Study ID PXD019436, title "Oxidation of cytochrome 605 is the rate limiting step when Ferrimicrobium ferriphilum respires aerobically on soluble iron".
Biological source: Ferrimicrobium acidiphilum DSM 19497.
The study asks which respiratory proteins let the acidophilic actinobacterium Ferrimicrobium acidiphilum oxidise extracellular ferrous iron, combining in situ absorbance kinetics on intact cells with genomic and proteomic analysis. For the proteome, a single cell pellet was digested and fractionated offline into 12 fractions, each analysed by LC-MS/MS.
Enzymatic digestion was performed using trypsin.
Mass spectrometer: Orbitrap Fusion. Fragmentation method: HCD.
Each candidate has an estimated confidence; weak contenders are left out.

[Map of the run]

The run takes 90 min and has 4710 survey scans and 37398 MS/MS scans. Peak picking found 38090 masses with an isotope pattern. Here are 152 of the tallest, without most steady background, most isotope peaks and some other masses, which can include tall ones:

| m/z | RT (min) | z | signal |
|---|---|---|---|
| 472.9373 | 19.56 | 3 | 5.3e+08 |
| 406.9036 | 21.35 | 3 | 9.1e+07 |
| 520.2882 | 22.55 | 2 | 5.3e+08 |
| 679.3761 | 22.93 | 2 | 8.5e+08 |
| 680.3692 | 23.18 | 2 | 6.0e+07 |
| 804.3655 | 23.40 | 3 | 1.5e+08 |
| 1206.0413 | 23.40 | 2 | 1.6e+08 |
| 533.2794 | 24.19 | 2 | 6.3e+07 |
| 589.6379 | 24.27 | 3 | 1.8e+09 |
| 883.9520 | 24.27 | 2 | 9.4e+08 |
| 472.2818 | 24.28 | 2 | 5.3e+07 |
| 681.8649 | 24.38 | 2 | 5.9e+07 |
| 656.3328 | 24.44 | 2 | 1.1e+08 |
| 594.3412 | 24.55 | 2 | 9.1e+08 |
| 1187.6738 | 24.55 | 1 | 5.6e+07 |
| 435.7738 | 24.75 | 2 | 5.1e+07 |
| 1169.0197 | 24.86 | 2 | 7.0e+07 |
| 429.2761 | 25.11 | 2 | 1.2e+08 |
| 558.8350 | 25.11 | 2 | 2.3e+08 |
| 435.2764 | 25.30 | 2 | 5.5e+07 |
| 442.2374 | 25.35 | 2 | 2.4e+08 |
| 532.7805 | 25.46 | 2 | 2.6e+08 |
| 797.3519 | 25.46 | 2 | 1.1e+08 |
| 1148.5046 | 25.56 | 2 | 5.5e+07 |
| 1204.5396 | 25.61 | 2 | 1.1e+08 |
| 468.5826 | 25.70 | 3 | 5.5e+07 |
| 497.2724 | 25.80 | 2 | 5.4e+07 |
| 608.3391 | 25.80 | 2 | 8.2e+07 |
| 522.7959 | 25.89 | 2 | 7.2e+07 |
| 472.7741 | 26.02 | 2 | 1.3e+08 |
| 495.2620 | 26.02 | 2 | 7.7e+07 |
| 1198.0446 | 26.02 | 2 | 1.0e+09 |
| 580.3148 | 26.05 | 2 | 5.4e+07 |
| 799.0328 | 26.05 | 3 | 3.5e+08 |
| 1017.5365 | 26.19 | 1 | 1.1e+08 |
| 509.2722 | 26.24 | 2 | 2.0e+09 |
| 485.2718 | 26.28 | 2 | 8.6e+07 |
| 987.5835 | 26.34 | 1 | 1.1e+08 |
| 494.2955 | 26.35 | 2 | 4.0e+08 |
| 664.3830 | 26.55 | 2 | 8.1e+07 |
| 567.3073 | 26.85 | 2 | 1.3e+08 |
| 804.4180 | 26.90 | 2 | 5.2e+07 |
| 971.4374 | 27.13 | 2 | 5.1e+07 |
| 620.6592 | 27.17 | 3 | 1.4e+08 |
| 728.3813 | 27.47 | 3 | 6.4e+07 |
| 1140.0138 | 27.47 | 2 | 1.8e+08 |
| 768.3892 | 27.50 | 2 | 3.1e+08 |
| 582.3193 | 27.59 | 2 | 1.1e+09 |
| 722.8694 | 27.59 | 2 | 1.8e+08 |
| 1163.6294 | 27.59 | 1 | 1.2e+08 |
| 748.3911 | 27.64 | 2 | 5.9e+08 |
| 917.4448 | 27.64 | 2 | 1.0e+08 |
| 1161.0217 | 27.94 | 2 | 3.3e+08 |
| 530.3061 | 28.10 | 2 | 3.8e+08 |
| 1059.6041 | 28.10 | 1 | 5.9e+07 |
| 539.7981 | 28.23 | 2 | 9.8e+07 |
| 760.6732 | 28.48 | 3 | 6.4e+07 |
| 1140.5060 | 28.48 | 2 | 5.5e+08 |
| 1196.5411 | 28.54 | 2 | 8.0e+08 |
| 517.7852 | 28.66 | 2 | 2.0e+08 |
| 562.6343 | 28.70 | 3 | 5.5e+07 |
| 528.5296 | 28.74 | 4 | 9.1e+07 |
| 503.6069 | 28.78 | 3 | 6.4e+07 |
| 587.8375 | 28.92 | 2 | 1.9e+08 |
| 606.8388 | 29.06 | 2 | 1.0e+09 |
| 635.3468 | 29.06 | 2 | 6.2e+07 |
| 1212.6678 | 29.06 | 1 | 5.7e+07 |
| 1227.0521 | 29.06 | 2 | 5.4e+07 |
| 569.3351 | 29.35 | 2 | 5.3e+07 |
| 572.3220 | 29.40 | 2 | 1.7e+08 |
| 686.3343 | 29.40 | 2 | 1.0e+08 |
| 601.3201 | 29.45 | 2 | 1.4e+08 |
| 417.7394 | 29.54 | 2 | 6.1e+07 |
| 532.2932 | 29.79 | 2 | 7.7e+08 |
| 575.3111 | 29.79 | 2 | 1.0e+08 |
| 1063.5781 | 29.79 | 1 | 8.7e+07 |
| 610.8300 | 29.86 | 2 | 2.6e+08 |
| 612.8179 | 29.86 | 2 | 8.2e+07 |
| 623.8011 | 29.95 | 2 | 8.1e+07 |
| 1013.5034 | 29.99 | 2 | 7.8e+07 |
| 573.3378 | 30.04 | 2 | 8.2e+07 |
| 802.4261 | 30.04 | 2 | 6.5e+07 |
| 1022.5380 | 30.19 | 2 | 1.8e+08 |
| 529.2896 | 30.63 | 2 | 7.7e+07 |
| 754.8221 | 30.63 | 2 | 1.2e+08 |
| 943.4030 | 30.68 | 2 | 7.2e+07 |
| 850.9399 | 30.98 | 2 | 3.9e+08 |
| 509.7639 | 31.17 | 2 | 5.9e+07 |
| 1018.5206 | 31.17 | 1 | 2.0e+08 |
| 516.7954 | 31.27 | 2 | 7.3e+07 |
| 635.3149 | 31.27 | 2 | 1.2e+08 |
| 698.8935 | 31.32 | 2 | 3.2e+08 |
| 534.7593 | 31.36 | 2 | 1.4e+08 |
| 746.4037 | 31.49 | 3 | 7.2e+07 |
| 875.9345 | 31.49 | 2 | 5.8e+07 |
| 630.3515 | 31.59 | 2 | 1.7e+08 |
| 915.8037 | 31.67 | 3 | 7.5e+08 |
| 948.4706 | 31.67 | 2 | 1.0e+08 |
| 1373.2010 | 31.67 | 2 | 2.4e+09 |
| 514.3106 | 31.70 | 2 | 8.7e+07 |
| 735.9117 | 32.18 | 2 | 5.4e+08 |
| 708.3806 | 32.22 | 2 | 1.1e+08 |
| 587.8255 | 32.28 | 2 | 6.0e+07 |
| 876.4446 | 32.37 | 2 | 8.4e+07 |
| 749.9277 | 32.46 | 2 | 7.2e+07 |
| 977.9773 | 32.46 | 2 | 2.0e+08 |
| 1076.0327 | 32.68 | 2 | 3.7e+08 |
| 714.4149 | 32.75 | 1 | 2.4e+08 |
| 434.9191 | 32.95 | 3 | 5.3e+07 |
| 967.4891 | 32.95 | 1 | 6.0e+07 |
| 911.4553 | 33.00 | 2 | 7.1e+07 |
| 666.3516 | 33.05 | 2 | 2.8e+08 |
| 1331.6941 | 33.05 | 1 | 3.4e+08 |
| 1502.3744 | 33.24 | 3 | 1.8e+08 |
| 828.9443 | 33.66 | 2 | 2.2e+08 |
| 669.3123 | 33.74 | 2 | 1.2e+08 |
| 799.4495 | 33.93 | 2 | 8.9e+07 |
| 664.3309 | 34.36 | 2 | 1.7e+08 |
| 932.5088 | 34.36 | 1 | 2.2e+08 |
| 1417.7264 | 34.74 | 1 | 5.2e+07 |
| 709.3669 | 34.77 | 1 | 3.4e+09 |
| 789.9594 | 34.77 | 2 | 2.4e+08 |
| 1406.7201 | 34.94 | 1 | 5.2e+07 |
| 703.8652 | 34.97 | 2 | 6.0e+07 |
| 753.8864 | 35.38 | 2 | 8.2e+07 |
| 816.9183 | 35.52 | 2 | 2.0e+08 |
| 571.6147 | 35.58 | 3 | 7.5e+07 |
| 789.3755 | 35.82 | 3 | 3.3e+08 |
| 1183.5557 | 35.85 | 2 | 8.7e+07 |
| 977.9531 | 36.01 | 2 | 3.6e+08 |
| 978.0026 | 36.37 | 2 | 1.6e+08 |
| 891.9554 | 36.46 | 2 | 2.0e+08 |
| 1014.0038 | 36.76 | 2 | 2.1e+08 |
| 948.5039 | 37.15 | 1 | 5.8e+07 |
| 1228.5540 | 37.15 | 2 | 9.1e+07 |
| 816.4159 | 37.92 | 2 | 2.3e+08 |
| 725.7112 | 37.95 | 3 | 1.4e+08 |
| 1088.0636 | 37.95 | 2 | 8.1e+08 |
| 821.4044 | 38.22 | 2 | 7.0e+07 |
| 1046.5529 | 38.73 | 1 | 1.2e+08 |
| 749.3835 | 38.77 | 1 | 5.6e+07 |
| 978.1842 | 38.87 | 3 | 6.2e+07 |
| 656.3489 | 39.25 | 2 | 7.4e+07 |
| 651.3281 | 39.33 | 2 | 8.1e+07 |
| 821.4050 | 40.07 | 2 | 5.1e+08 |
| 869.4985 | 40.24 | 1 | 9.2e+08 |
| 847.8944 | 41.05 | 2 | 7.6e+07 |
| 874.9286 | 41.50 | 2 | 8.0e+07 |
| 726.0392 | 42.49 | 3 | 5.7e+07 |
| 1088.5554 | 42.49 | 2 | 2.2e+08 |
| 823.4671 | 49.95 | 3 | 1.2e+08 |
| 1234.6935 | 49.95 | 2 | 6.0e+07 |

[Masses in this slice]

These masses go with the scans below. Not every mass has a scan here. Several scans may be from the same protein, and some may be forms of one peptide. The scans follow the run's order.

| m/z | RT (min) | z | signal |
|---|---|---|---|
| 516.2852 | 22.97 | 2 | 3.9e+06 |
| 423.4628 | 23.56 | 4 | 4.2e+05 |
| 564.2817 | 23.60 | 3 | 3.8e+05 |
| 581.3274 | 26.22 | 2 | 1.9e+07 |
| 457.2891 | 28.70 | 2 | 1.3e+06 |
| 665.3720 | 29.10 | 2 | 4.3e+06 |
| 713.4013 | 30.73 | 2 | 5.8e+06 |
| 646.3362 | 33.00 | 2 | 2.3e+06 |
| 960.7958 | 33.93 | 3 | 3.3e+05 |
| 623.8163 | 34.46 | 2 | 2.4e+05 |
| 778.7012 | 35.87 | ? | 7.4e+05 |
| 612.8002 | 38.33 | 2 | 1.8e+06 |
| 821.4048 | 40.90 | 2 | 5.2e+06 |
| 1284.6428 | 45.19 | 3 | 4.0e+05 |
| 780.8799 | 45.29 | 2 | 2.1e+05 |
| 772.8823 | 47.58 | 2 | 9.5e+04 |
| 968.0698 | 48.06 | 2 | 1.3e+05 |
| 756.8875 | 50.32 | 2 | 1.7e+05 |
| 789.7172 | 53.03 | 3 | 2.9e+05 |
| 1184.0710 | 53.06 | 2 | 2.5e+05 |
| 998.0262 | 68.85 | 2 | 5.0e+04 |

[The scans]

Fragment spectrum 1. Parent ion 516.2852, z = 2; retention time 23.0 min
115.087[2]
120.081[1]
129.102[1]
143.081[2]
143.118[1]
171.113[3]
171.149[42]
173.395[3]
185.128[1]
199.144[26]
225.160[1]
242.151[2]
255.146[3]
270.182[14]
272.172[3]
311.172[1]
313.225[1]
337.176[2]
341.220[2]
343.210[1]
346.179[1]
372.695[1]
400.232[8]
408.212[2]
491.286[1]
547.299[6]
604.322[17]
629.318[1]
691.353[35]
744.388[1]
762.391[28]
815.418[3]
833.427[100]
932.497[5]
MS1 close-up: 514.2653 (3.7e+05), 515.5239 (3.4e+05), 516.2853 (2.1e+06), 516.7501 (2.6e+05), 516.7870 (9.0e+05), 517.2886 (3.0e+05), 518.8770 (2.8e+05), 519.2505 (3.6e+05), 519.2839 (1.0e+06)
Peak identities:
272.172 y2
343.210 y3
400.232 y4
547.299 y5
604.322 y6
691.353 y7
346.179 y7^2
762.391 y8
833.427 y9
932.497 y10
199.144 b2
270.182 b3
341.220 b4
255.146 y2-NH3
337.176 y7-H2O^2
372.695 y8-H2O^2
815.418 y9-H2O
408.212 y9-H2O^2
171.149 a2
313.225 a4
115.087 int AA-CO
143.081 int AA
143.118 int VA-CO
171.113 int VA
242.151 int VAA
120.081 F immonium
Candidates:
1. VVAASGFGAPR, probability 99%
From: Oligopeptide transport system permease protein OppC (oppC1, A0A0D8FX91)

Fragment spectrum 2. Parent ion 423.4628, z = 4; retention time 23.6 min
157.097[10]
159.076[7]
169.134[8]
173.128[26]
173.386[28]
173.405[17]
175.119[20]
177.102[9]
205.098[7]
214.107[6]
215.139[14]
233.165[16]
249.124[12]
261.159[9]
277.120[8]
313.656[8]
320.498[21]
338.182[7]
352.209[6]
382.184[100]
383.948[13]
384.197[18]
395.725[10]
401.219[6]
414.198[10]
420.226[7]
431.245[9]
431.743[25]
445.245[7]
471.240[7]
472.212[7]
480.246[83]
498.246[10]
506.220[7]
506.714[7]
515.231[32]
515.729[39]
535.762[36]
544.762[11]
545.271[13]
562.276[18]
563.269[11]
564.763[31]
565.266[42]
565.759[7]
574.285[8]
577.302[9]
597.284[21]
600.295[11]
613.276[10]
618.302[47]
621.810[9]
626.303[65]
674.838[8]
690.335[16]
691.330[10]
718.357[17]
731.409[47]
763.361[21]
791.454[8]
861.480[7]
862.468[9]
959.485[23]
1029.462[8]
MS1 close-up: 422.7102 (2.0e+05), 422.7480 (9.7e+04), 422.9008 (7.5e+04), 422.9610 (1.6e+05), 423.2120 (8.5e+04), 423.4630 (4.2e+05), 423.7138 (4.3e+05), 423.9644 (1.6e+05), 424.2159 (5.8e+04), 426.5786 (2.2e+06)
Peak identities:
175.119 y1
214.107 y3^2
498.246 y4
626.303 y6
313.656 y6^2
763.361 y7
382.184 y7^2
959.485 y9
480.246 y9^2
320.498 y9^3
544.762 y10^2
618.302 y11^2
674.838 y12^2
718.357 y13^2
383.948 y14^4
159.076 b2
205.098 y3-H2O^2
471.240 y9-H2O^2
535.762 y10-H2O^2
233.165 int LF-CO
249.124 int FE-CO
261.159 int LF
277.120 int FE
445.245 int PSLF
574.285 int PSLFE
384.197 y14^4 iso1
Candidates:
1. TGPSLFEPVHGAAHDR, probability 99%
From: 3-isopropylmalate dehydrogenase (leuB, A0A0D8FWL2)

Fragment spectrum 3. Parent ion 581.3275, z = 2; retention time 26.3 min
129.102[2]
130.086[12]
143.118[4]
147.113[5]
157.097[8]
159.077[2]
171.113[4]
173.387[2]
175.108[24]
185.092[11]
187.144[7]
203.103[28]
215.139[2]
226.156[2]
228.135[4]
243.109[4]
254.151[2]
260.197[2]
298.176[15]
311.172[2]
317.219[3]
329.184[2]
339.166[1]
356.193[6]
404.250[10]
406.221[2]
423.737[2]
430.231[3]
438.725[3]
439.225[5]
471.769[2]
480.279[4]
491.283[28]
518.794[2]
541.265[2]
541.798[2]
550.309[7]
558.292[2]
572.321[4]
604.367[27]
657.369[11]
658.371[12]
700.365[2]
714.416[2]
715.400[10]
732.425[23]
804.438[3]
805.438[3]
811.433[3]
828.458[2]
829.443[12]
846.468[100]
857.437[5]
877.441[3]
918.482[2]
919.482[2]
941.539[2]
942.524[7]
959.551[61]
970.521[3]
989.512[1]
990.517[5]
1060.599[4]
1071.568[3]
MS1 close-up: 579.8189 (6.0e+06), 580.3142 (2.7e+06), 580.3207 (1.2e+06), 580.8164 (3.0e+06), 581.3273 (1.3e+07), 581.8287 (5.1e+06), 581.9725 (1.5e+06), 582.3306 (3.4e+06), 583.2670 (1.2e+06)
Peak identities:
846.468 y8
423.737 y8^2
959.551 y9
480.279 y9^2
1060.599 y10
203.103 b2
828.458 y8-H2O
829.443 y8-NH3
941.539 y9-H2O
942.524 y9-NH3
471.769 y9-NH3^2
185.092 b2-H2O
298.176 b3-H2O
175.108 a2
572.321 precursor-H2O^2
187.144 int TI-CO
215.139 int TI
Candidates:
1. TTIGSLLATER, probability 90%
From: Replication-associated recombination protein A (rarA, A0A0D8FQA4)
Probably co-isolated: AVANFPISGQR/2 at m/z 580.31, with b2 171.113, b4 356.193, y6 657.369, y7 804.438, y8 918.482, y9 989.512

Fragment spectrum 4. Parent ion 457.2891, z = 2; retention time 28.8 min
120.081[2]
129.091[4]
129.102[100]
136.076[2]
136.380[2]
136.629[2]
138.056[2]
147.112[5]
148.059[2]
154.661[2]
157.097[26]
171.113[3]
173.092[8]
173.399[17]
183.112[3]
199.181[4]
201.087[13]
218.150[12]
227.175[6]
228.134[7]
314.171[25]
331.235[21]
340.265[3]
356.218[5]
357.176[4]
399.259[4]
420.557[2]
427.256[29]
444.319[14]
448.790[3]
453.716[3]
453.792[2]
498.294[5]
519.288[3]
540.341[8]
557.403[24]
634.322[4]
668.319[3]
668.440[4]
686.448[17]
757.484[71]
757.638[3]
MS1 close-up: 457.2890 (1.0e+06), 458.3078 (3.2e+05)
Peak identities:
147.112 y1
218.150 y2
331.235 y3
444.319 y4
557.403 y5
686.448 y6
757.484 y7
157.097 b2
228.134 b3
357.176 b4
668.440 y6-H2O
129.102 a2
171.113 int VA
173.092 int AE-CO
199.181 int II-CO
201.087 int AE
227.175 int II
314.171 int AEI
356.218 int EII
427.256 int AEII
Candidates:
1. GVAEIIIAK, probability 99%
From: Replicative DNA helicase (dnaB, A0A0D8FY36)

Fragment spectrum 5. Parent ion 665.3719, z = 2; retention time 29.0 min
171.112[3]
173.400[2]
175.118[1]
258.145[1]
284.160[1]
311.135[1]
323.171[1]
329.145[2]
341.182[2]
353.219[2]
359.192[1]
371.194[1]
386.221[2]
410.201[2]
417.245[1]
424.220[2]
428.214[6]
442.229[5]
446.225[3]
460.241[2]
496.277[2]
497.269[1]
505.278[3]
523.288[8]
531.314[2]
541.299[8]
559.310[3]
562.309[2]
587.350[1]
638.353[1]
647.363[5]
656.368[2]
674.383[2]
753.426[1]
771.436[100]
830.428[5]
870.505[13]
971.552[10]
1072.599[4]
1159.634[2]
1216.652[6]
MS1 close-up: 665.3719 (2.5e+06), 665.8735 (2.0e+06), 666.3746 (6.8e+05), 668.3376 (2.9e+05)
Peak identities:
175.118 y1
417.245 y3
587.350 y5
674.383 y6
771.436 y7
386.221 y7^2
870.505 y8
971.552 y9
1072.599 y10
1159.634 y11
1216.652 y12
171.112 b2
258.145 b3
359.192 b4
460.241 b5
559.310 b6
656.368 b7
753.426 y7-H2O
341.182 b4-H2O
442.229 b5-H2O
541.299 b6-H2O
638.353 b7-H2O
531.314 a6
284.160 int VPS
Candidates:
1. IGSTTVPSGILER, probability 99%
From: 3-isopropylmalate dehydrogenase (leuB, A0A0D8FWL2)

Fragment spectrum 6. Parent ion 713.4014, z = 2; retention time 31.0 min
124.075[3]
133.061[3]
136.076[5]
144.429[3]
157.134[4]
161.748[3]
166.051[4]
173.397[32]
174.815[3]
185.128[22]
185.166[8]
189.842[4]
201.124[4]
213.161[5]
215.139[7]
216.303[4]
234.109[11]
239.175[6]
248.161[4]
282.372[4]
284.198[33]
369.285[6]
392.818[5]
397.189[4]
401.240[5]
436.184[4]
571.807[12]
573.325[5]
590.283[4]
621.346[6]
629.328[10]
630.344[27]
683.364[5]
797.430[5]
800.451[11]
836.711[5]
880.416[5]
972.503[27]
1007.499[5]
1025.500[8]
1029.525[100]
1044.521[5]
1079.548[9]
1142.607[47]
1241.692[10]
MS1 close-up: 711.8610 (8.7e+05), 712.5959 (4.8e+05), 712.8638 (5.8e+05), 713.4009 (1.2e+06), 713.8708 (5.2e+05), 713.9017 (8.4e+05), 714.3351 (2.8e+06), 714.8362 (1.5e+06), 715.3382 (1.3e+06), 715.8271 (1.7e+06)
Peak identities:
248.161 y2
573.325 y5
630.344 y6
800.451 y8
972.503 y10
1029.525 y11
1142.607 y12
571.807 y12^2
621.346 y13^2
185.128 b2
284.198 b3
683.364 b8
157.134 a2
185.166 int VI-CO
201.124 int VT
213.161 int VI
Candidates:
1. IAVIGGDGIGPEVTK, probability 99%
From: 3-isopropylmalate dehydrogenase (leuB, A0A0D8FWL2)

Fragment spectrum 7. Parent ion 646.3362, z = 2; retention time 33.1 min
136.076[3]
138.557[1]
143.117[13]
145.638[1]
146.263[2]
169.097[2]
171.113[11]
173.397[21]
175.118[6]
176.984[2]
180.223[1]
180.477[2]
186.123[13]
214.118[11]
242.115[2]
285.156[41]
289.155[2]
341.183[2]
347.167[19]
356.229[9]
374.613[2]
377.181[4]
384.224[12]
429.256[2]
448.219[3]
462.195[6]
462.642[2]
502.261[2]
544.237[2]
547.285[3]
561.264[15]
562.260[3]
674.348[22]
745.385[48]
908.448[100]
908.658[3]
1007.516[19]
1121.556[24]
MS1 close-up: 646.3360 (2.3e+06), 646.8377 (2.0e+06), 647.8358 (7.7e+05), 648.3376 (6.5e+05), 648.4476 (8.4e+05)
Peak identities:
175.118 y1
347.167 y3
462.195 y4
561.264 y5
674.348 y6
745.385 y7
908.448 y8
1007.516 y9
1121.556 y10
171.113 b2
285.156 b3
384.224 b4
547.285 b5
544.237 y5-NH3
143.117 a2
356.229 a4
186.123 int VN-CO
214.118 int VN
377.181 int NVY
448.219 int NVYA
136.076 Y immonium
Candidates:
1. AVNVYAIVDGDR, probability 99%
From: Hydroxyacylglutathione hydrolase (gloB2, A0A0D8FVA7)

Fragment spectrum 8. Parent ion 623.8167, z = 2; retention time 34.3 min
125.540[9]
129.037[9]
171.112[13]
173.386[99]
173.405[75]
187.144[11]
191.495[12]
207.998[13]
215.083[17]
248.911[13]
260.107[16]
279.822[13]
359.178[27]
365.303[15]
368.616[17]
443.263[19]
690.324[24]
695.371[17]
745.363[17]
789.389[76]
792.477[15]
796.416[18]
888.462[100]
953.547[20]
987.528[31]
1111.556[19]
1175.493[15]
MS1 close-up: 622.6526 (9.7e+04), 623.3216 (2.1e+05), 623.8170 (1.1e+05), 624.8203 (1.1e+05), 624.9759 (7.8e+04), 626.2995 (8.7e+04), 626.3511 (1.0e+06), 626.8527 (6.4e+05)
Peak identities:
690.324 y5
789.389 y6
888.462 y7
987.528 y8
260.107 b3
359.178 b4
Candidates:
1. GAMVVVEWAER, probability 90%
From: tRNA threonylcarbamoyladenosine biosynthesis protein TsaE (tsaE, A0A0D8FX79)

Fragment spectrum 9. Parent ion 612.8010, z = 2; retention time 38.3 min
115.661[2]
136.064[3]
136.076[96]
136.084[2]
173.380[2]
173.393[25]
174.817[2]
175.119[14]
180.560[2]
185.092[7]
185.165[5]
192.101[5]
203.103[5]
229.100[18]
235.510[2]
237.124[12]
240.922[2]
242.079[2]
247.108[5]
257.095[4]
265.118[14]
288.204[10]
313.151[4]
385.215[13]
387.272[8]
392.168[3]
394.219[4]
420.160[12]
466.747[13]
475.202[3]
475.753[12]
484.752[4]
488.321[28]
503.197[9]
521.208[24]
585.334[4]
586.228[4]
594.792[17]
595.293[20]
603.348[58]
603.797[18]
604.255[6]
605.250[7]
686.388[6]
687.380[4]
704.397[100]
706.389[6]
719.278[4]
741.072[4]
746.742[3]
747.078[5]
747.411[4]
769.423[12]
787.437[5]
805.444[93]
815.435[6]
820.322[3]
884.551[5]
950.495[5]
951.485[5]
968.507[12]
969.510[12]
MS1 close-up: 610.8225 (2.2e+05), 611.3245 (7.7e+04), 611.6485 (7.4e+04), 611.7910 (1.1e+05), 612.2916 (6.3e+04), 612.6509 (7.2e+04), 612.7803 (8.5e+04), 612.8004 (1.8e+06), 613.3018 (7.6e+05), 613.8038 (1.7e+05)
Peak identities:
175.119 y1
288.204 y2
387.272 y3
488.321 y4
603.348 y5
704.397 y6
805.444 y7
968.507 y8
257.095 b2
420.160 b3
521.208 b4
585.334 y5-H2O
686.388 y6-H2O
787.437 y7-H2O
394.219 y7-H2O^2
950.495 y8-H2O
951.485 y8-NH3
475.753 y8-H2O^2
503.197 b4-H2O
719.278 b6-H2O
820.322 b7-H2O
229.100 a2
392.168 a3
603.797 precursor-H2O^2
185.092 int TT-H2O
203.103 int TT
237.124 int YT-CO
247.108 int YT-H2O
265.118 int YT
136.076 Y immonium
969.510 y8 iso1
Candidates:
1. C(pyrocam)IYTTDTVLR, probability 75%
From: 2,3-bisphosphoglycerate-dependent phosphoglycerate mutase (gpmA, A0A0D8FVC7), if the peptide is right

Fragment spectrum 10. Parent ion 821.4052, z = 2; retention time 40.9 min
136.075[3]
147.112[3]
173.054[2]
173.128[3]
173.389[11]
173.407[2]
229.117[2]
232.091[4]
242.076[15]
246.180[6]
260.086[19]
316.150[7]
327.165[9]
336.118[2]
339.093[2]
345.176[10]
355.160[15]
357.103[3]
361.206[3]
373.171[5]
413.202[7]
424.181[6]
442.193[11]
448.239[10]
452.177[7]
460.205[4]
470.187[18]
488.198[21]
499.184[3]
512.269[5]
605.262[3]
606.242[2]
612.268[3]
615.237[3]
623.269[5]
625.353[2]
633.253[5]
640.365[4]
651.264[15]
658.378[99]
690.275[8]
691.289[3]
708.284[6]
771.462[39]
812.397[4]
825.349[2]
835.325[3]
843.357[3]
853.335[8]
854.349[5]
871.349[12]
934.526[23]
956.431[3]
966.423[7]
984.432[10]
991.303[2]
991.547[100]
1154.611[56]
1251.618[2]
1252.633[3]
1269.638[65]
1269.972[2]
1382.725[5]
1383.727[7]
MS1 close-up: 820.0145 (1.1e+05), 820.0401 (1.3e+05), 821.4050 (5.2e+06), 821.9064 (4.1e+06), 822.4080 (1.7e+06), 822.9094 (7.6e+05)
Peak identities: none
Candidates: unassigned

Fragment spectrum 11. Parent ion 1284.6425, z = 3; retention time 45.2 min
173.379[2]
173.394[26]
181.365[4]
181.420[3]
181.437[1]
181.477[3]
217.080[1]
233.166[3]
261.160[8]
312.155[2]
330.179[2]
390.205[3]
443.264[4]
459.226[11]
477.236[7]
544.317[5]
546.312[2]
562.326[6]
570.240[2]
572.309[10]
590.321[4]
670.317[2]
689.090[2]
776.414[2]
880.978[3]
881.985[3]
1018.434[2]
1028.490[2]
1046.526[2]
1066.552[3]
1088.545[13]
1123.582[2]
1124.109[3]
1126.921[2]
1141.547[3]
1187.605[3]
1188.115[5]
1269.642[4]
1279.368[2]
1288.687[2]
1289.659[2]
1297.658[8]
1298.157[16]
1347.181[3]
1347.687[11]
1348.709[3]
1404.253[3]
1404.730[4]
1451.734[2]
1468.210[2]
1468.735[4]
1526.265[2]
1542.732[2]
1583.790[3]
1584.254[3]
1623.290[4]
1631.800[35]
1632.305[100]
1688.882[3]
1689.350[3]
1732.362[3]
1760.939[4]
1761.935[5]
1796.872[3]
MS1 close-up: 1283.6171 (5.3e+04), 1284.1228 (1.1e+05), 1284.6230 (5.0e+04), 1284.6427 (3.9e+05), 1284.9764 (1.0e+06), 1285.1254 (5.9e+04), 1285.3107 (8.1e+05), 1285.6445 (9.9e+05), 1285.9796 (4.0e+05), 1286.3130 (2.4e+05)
Peak identities:
1288.687 y11
1451.734 y12
1760.939 y15
880.978 y15^2
1066.552 y19^2
1187.605 y21^2
1297.658 y23^2
1347.181 y24^2
1631.800 y29^2
261.160 b2
390.205 b3
477.236 b4
590.321 b5
1623.290 y29-NH3^2
459.226 b4-H2O
572.309 b5-H2O
1141.547 b10-H2O
233.166 a2
562.326 a5
570.240 int PDDEI
1188.115 y21^2 iso1
1298.157 y23^2 iso1
1632.305 y29^2 iso1
1761.935 y15 iso1
Candidates:
1. FLESIPDDEIVGYEIANGEPIVYELDQDNKVISK, probability 90%
From: 2,3-bisphosphoglycerate-dependent phosphoglycerate mutase (gpmA, A0A0D8FVC7)

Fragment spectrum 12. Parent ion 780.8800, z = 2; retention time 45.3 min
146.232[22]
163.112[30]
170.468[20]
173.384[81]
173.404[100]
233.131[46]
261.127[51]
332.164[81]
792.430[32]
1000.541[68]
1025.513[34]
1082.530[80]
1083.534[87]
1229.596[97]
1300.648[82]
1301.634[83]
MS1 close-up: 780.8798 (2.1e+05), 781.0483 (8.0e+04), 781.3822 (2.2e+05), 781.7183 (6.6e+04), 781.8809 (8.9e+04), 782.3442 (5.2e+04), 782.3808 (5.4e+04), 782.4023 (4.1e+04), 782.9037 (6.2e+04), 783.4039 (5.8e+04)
Peak identities:
1025.513 y8
1082.530 y9
1229.596 y10
1300.648 y11
261.127 b2
332.164 b3
233.131 a2
1083.534 y9 iso1
Candidates:
1. M(ox)IAFGFLDSW(diox)LGR, probability 35%
From: Uncharacterized protein (FEAC_26820, A0A0D8FQN8), if the peptide is right

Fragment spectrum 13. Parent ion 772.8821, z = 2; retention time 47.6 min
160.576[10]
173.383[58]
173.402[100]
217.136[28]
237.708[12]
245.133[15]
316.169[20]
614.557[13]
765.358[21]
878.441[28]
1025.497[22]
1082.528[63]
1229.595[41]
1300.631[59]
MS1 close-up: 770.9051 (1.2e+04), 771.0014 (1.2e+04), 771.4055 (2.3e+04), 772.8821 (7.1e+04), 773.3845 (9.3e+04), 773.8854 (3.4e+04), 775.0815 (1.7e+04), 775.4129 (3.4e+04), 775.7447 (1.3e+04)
Peak identities:
765.358 y6
878.441 y7
1025.497 y8
1082.528 y9
1229.595 y10
1300.631 y11
245.133 b2
316.169 b3
217.136 a2
Candidates:
1. MIAFGFLDSW(diox)LGR, probability 80%
From: Uncharacterized protein (FEAC_26820, A0A0D8FQN8), if the peptide is right

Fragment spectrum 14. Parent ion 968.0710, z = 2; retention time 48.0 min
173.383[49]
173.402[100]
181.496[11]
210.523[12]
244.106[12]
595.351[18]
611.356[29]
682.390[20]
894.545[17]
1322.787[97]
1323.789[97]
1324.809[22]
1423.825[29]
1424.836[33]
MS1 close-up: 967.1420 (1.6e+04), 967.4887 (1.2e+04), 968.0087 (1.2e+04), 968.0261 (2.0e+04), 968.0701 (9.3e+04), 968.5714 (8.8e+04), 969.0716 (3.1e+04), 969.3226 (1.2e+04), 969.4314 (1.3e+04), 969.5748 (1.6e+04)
Peak identities:
611.356 y7
682.390 y8
894.545 y10
1322.787 y14
1423.825 y15
1324.809 b13
595.351 b6-H2O
1323.789 y14 iso1
1424.836 y15 iso1
Candidates:
1. IIDGLTPFALVLAGPPGVGK, probability 90%
From: Replication-associated recombination protein A (rarA, A0A0D8FQA4)

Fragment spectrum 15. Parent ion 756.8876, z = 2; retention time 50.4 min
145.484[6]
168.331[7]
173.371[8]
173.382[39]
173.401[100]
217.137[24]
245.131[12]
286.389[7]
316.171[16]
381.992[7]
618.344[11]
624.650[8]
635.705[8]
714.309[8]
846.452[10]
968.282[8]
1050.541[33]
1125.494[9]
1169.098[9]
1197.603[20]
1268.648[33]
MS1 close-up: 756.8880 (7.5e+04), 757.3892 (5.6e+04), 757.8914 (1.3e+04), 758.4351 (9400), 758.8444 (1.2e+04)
Peak identities:
618.344 y5
846.452 y7
1050.541 y9
1197.603 y10
1268.648 y11
245.131 b2
316.171 b3
217.137 a2
Candidates:
1. MIAFGFLDSWLGR, probability 90%
From: Uncharacterized protein (FEAC_26820, A0A0D8FQN8)

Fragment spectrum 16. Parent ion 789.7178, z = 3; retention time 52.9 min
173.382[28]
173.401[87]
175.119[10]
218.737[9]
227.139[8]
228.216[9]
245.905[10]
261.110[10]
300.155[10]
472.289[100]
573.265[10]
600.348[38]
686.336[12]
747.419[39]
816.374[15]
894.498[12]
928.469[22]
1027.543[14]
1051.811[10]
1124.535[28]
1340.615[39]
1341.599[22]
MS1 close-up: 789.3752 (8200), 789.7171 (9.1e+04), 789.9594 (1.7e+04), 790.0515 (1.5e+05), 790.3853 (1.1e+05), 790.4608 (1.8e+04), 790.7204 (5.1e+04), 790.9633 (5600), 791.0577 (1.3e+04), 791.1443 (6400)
Peak identities:
175.119 y1
472.289 y4
600.348 y5
747.419 y6
894.498 y7
1124.535 y9
1340.615 y11
300.155 b3
686.336 b7
928.469 b9
1027.543 b10
Candidates:
1. DAISEAVELVSEDDFFQPSLR, probability 99%
From: Replicative DNA helicase (dnaB, A0A0D8FY36)

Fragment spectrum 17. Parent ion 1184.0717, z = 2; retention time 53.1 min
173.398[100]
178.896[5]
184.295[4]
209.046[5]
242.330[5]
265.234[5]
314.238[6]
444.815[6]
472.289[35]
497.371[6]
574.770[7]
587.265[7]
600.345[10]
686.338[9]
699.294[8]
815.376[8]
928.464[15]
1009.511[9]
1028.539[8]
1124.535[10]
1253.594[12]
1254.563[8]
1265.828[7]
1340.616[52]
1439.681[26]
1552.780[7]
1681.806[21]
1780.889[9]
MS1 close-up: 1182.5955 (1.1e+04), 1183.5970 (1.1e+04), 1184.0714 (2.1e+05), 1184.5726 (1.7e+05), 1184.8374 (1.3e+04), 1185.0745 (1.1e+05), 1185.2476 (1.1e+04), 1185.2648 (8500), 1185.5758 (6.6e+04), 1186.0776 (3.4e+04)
Same neutral mass as scan 16, at another charge and at about the same time. Recurring here: scan 16's b7, b9, y4, y5, y9 and y11.
Peak identities:
472.289 y4
600.345 y5
1009.511 y8
1124.535 y9
1253.594 y10
1340.616 y11
1439.681 y12
1552.780 y13
1681.806 y14
1780.889 y15
587.265 b6
686.338 b7
815.376 b8
928.464 b9
Candidates:
1. DAISEAVELVSEDDFFQPSLR, probability 99%
From: Replicative DNA helicase (dnaB, A0A0D8FY36)

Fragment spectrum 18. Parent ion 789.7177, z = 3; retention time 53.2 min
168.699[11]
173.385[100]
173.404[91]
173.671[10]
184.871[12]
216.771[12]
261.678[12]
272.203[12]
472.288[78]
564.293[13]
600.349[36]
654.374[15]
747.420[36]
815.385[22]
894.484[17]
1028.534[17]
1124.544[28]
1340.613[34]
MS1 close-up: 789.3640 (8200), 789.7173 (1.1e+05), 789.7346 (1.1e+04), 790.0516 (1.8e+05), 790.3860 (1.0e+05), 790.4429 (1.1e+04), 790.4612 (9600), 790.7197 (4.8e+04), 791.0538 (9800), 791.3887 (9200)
Same precursor as scan 16 and at about the same time. Shared peaks include that scan's y4, y5, y6, y7, y9 and y11.
Peak identities:
472.288 y4
600.349 y5
747.420 y6
894.484 y7
1124.544 y9
1340.613 y11
815.385 b8
Candidates:
1. DAISEAVELVSEDDFFQPSLR, probability 90%
From: Replicative DNA helicase (dnaB, A0A0D8FY36)

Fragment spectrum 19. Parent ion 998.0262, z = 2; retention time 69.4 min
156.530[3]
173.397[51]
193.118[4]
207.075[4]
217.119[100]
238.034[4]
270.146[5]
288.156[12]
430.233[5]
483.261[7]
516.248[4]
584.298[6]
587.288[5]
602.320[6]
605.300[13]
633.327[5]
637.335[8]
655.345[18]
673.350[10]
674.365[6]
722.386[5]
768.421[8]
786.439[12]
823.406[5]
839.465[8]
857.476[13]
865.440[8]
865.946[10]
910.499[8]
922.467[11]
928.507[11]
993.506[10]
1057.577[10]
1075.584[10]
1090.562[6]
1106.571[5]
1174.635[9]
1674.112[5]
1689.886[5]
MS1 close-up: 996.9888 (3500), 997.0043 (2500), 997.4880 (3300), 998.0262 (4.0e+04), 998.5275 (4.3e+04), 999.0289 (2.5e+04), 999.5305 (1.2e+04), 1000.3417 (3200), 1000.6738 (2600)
Peak identities: none
Candidates: unknown

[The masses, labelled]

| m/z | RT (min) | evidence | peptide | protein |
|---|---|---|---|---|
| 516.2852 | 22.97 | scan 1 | VVAASGFGAPR | oppC1 |
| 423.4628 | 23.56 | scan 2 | TGPSLFEPVHGAAHDR | leuB |
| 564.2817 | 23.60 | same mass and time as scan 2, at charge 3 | TGPSLFEPVHGAAHDR | leuB |
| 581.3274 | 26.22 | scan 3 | TTIGSLLATER | rarA |
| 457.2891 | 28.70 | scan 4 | GVAEIIIAK | dnaB |
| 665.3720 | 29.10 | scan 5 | IGSTTVPSGILER | leuB |
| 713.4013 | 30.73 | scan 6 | IAVIGGDGIGPEVTK | leuB |
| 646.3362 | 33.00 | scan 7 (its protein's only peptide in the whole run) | AVNVYAIVDGDR | gloB2 (rests on one peptide) |
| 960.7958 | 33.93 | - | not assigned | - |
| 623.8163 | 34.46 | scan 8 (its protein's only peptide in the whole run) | GAMVVVEWAER | tsaE (rests on one peptide) |
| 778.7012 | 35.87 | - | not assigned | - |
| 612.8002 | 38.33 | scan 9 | C(pyrocam)IYTTDTVLR (uncertain) | gpmA, if the peptide is right |
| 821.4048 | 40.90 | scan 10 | not assigned | - |
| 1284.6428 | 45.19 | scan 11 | FLESIPDDEIVGYEIANGEPIVYELDQDNKVISK | gpmA |
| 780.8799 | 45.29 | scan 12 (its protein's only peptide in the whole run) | M(ox)IAFGFLDSW(diox)LGR (only a guess) | Uncharacterized protein (A0A0D8FQN8), if the peptide is right (rests on one peptide) |
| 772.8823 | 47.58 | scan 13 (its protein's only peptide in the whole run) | MIAFGFLDSW(diox)LGR (uncertain) | Uncharacterized protein (A0A0D8FQN8), if the peptide is right (rests on one peptide) |
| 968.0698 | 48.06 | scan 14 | IIDGLTPFALVLAGPPGVGK | rarA |
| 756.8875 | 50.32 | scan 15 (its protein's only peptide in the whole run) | MIAFGFLDSWLGR | Uncharacterized protein (A0A0D8FQN8) (rests on one peptide) |
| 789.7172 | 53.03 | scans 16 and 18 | DAISEAVELVSEDDFFQPSLR | dnaB |
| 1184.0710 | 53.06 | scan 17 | DAISEAVELVSEDDFFQPSLR | dnaB |
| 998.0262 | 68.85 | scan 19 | not assigned | - |

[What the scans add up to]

- Scans 2, 5 and 6: 3 peptides of 3-isopropylmalate dehydrogenase (leuB, A0A0D8FWL2). These scans cover residues 5-19, 74-86 and 266-281 of its 339 residues.
- Scans 3 and 14: 2 peptides of Replication-associated recombination protein A (rarA, A0A0D8FQA4). These scans cover residues 44-74 of its 377 residues.
- Scans 4, 16, 17 and 18: 2 peptides of Replicative DNA helicase (dnaB, A0A0D8FY36). These scans cover residues 34-54 and 553-561 of its 587 residues.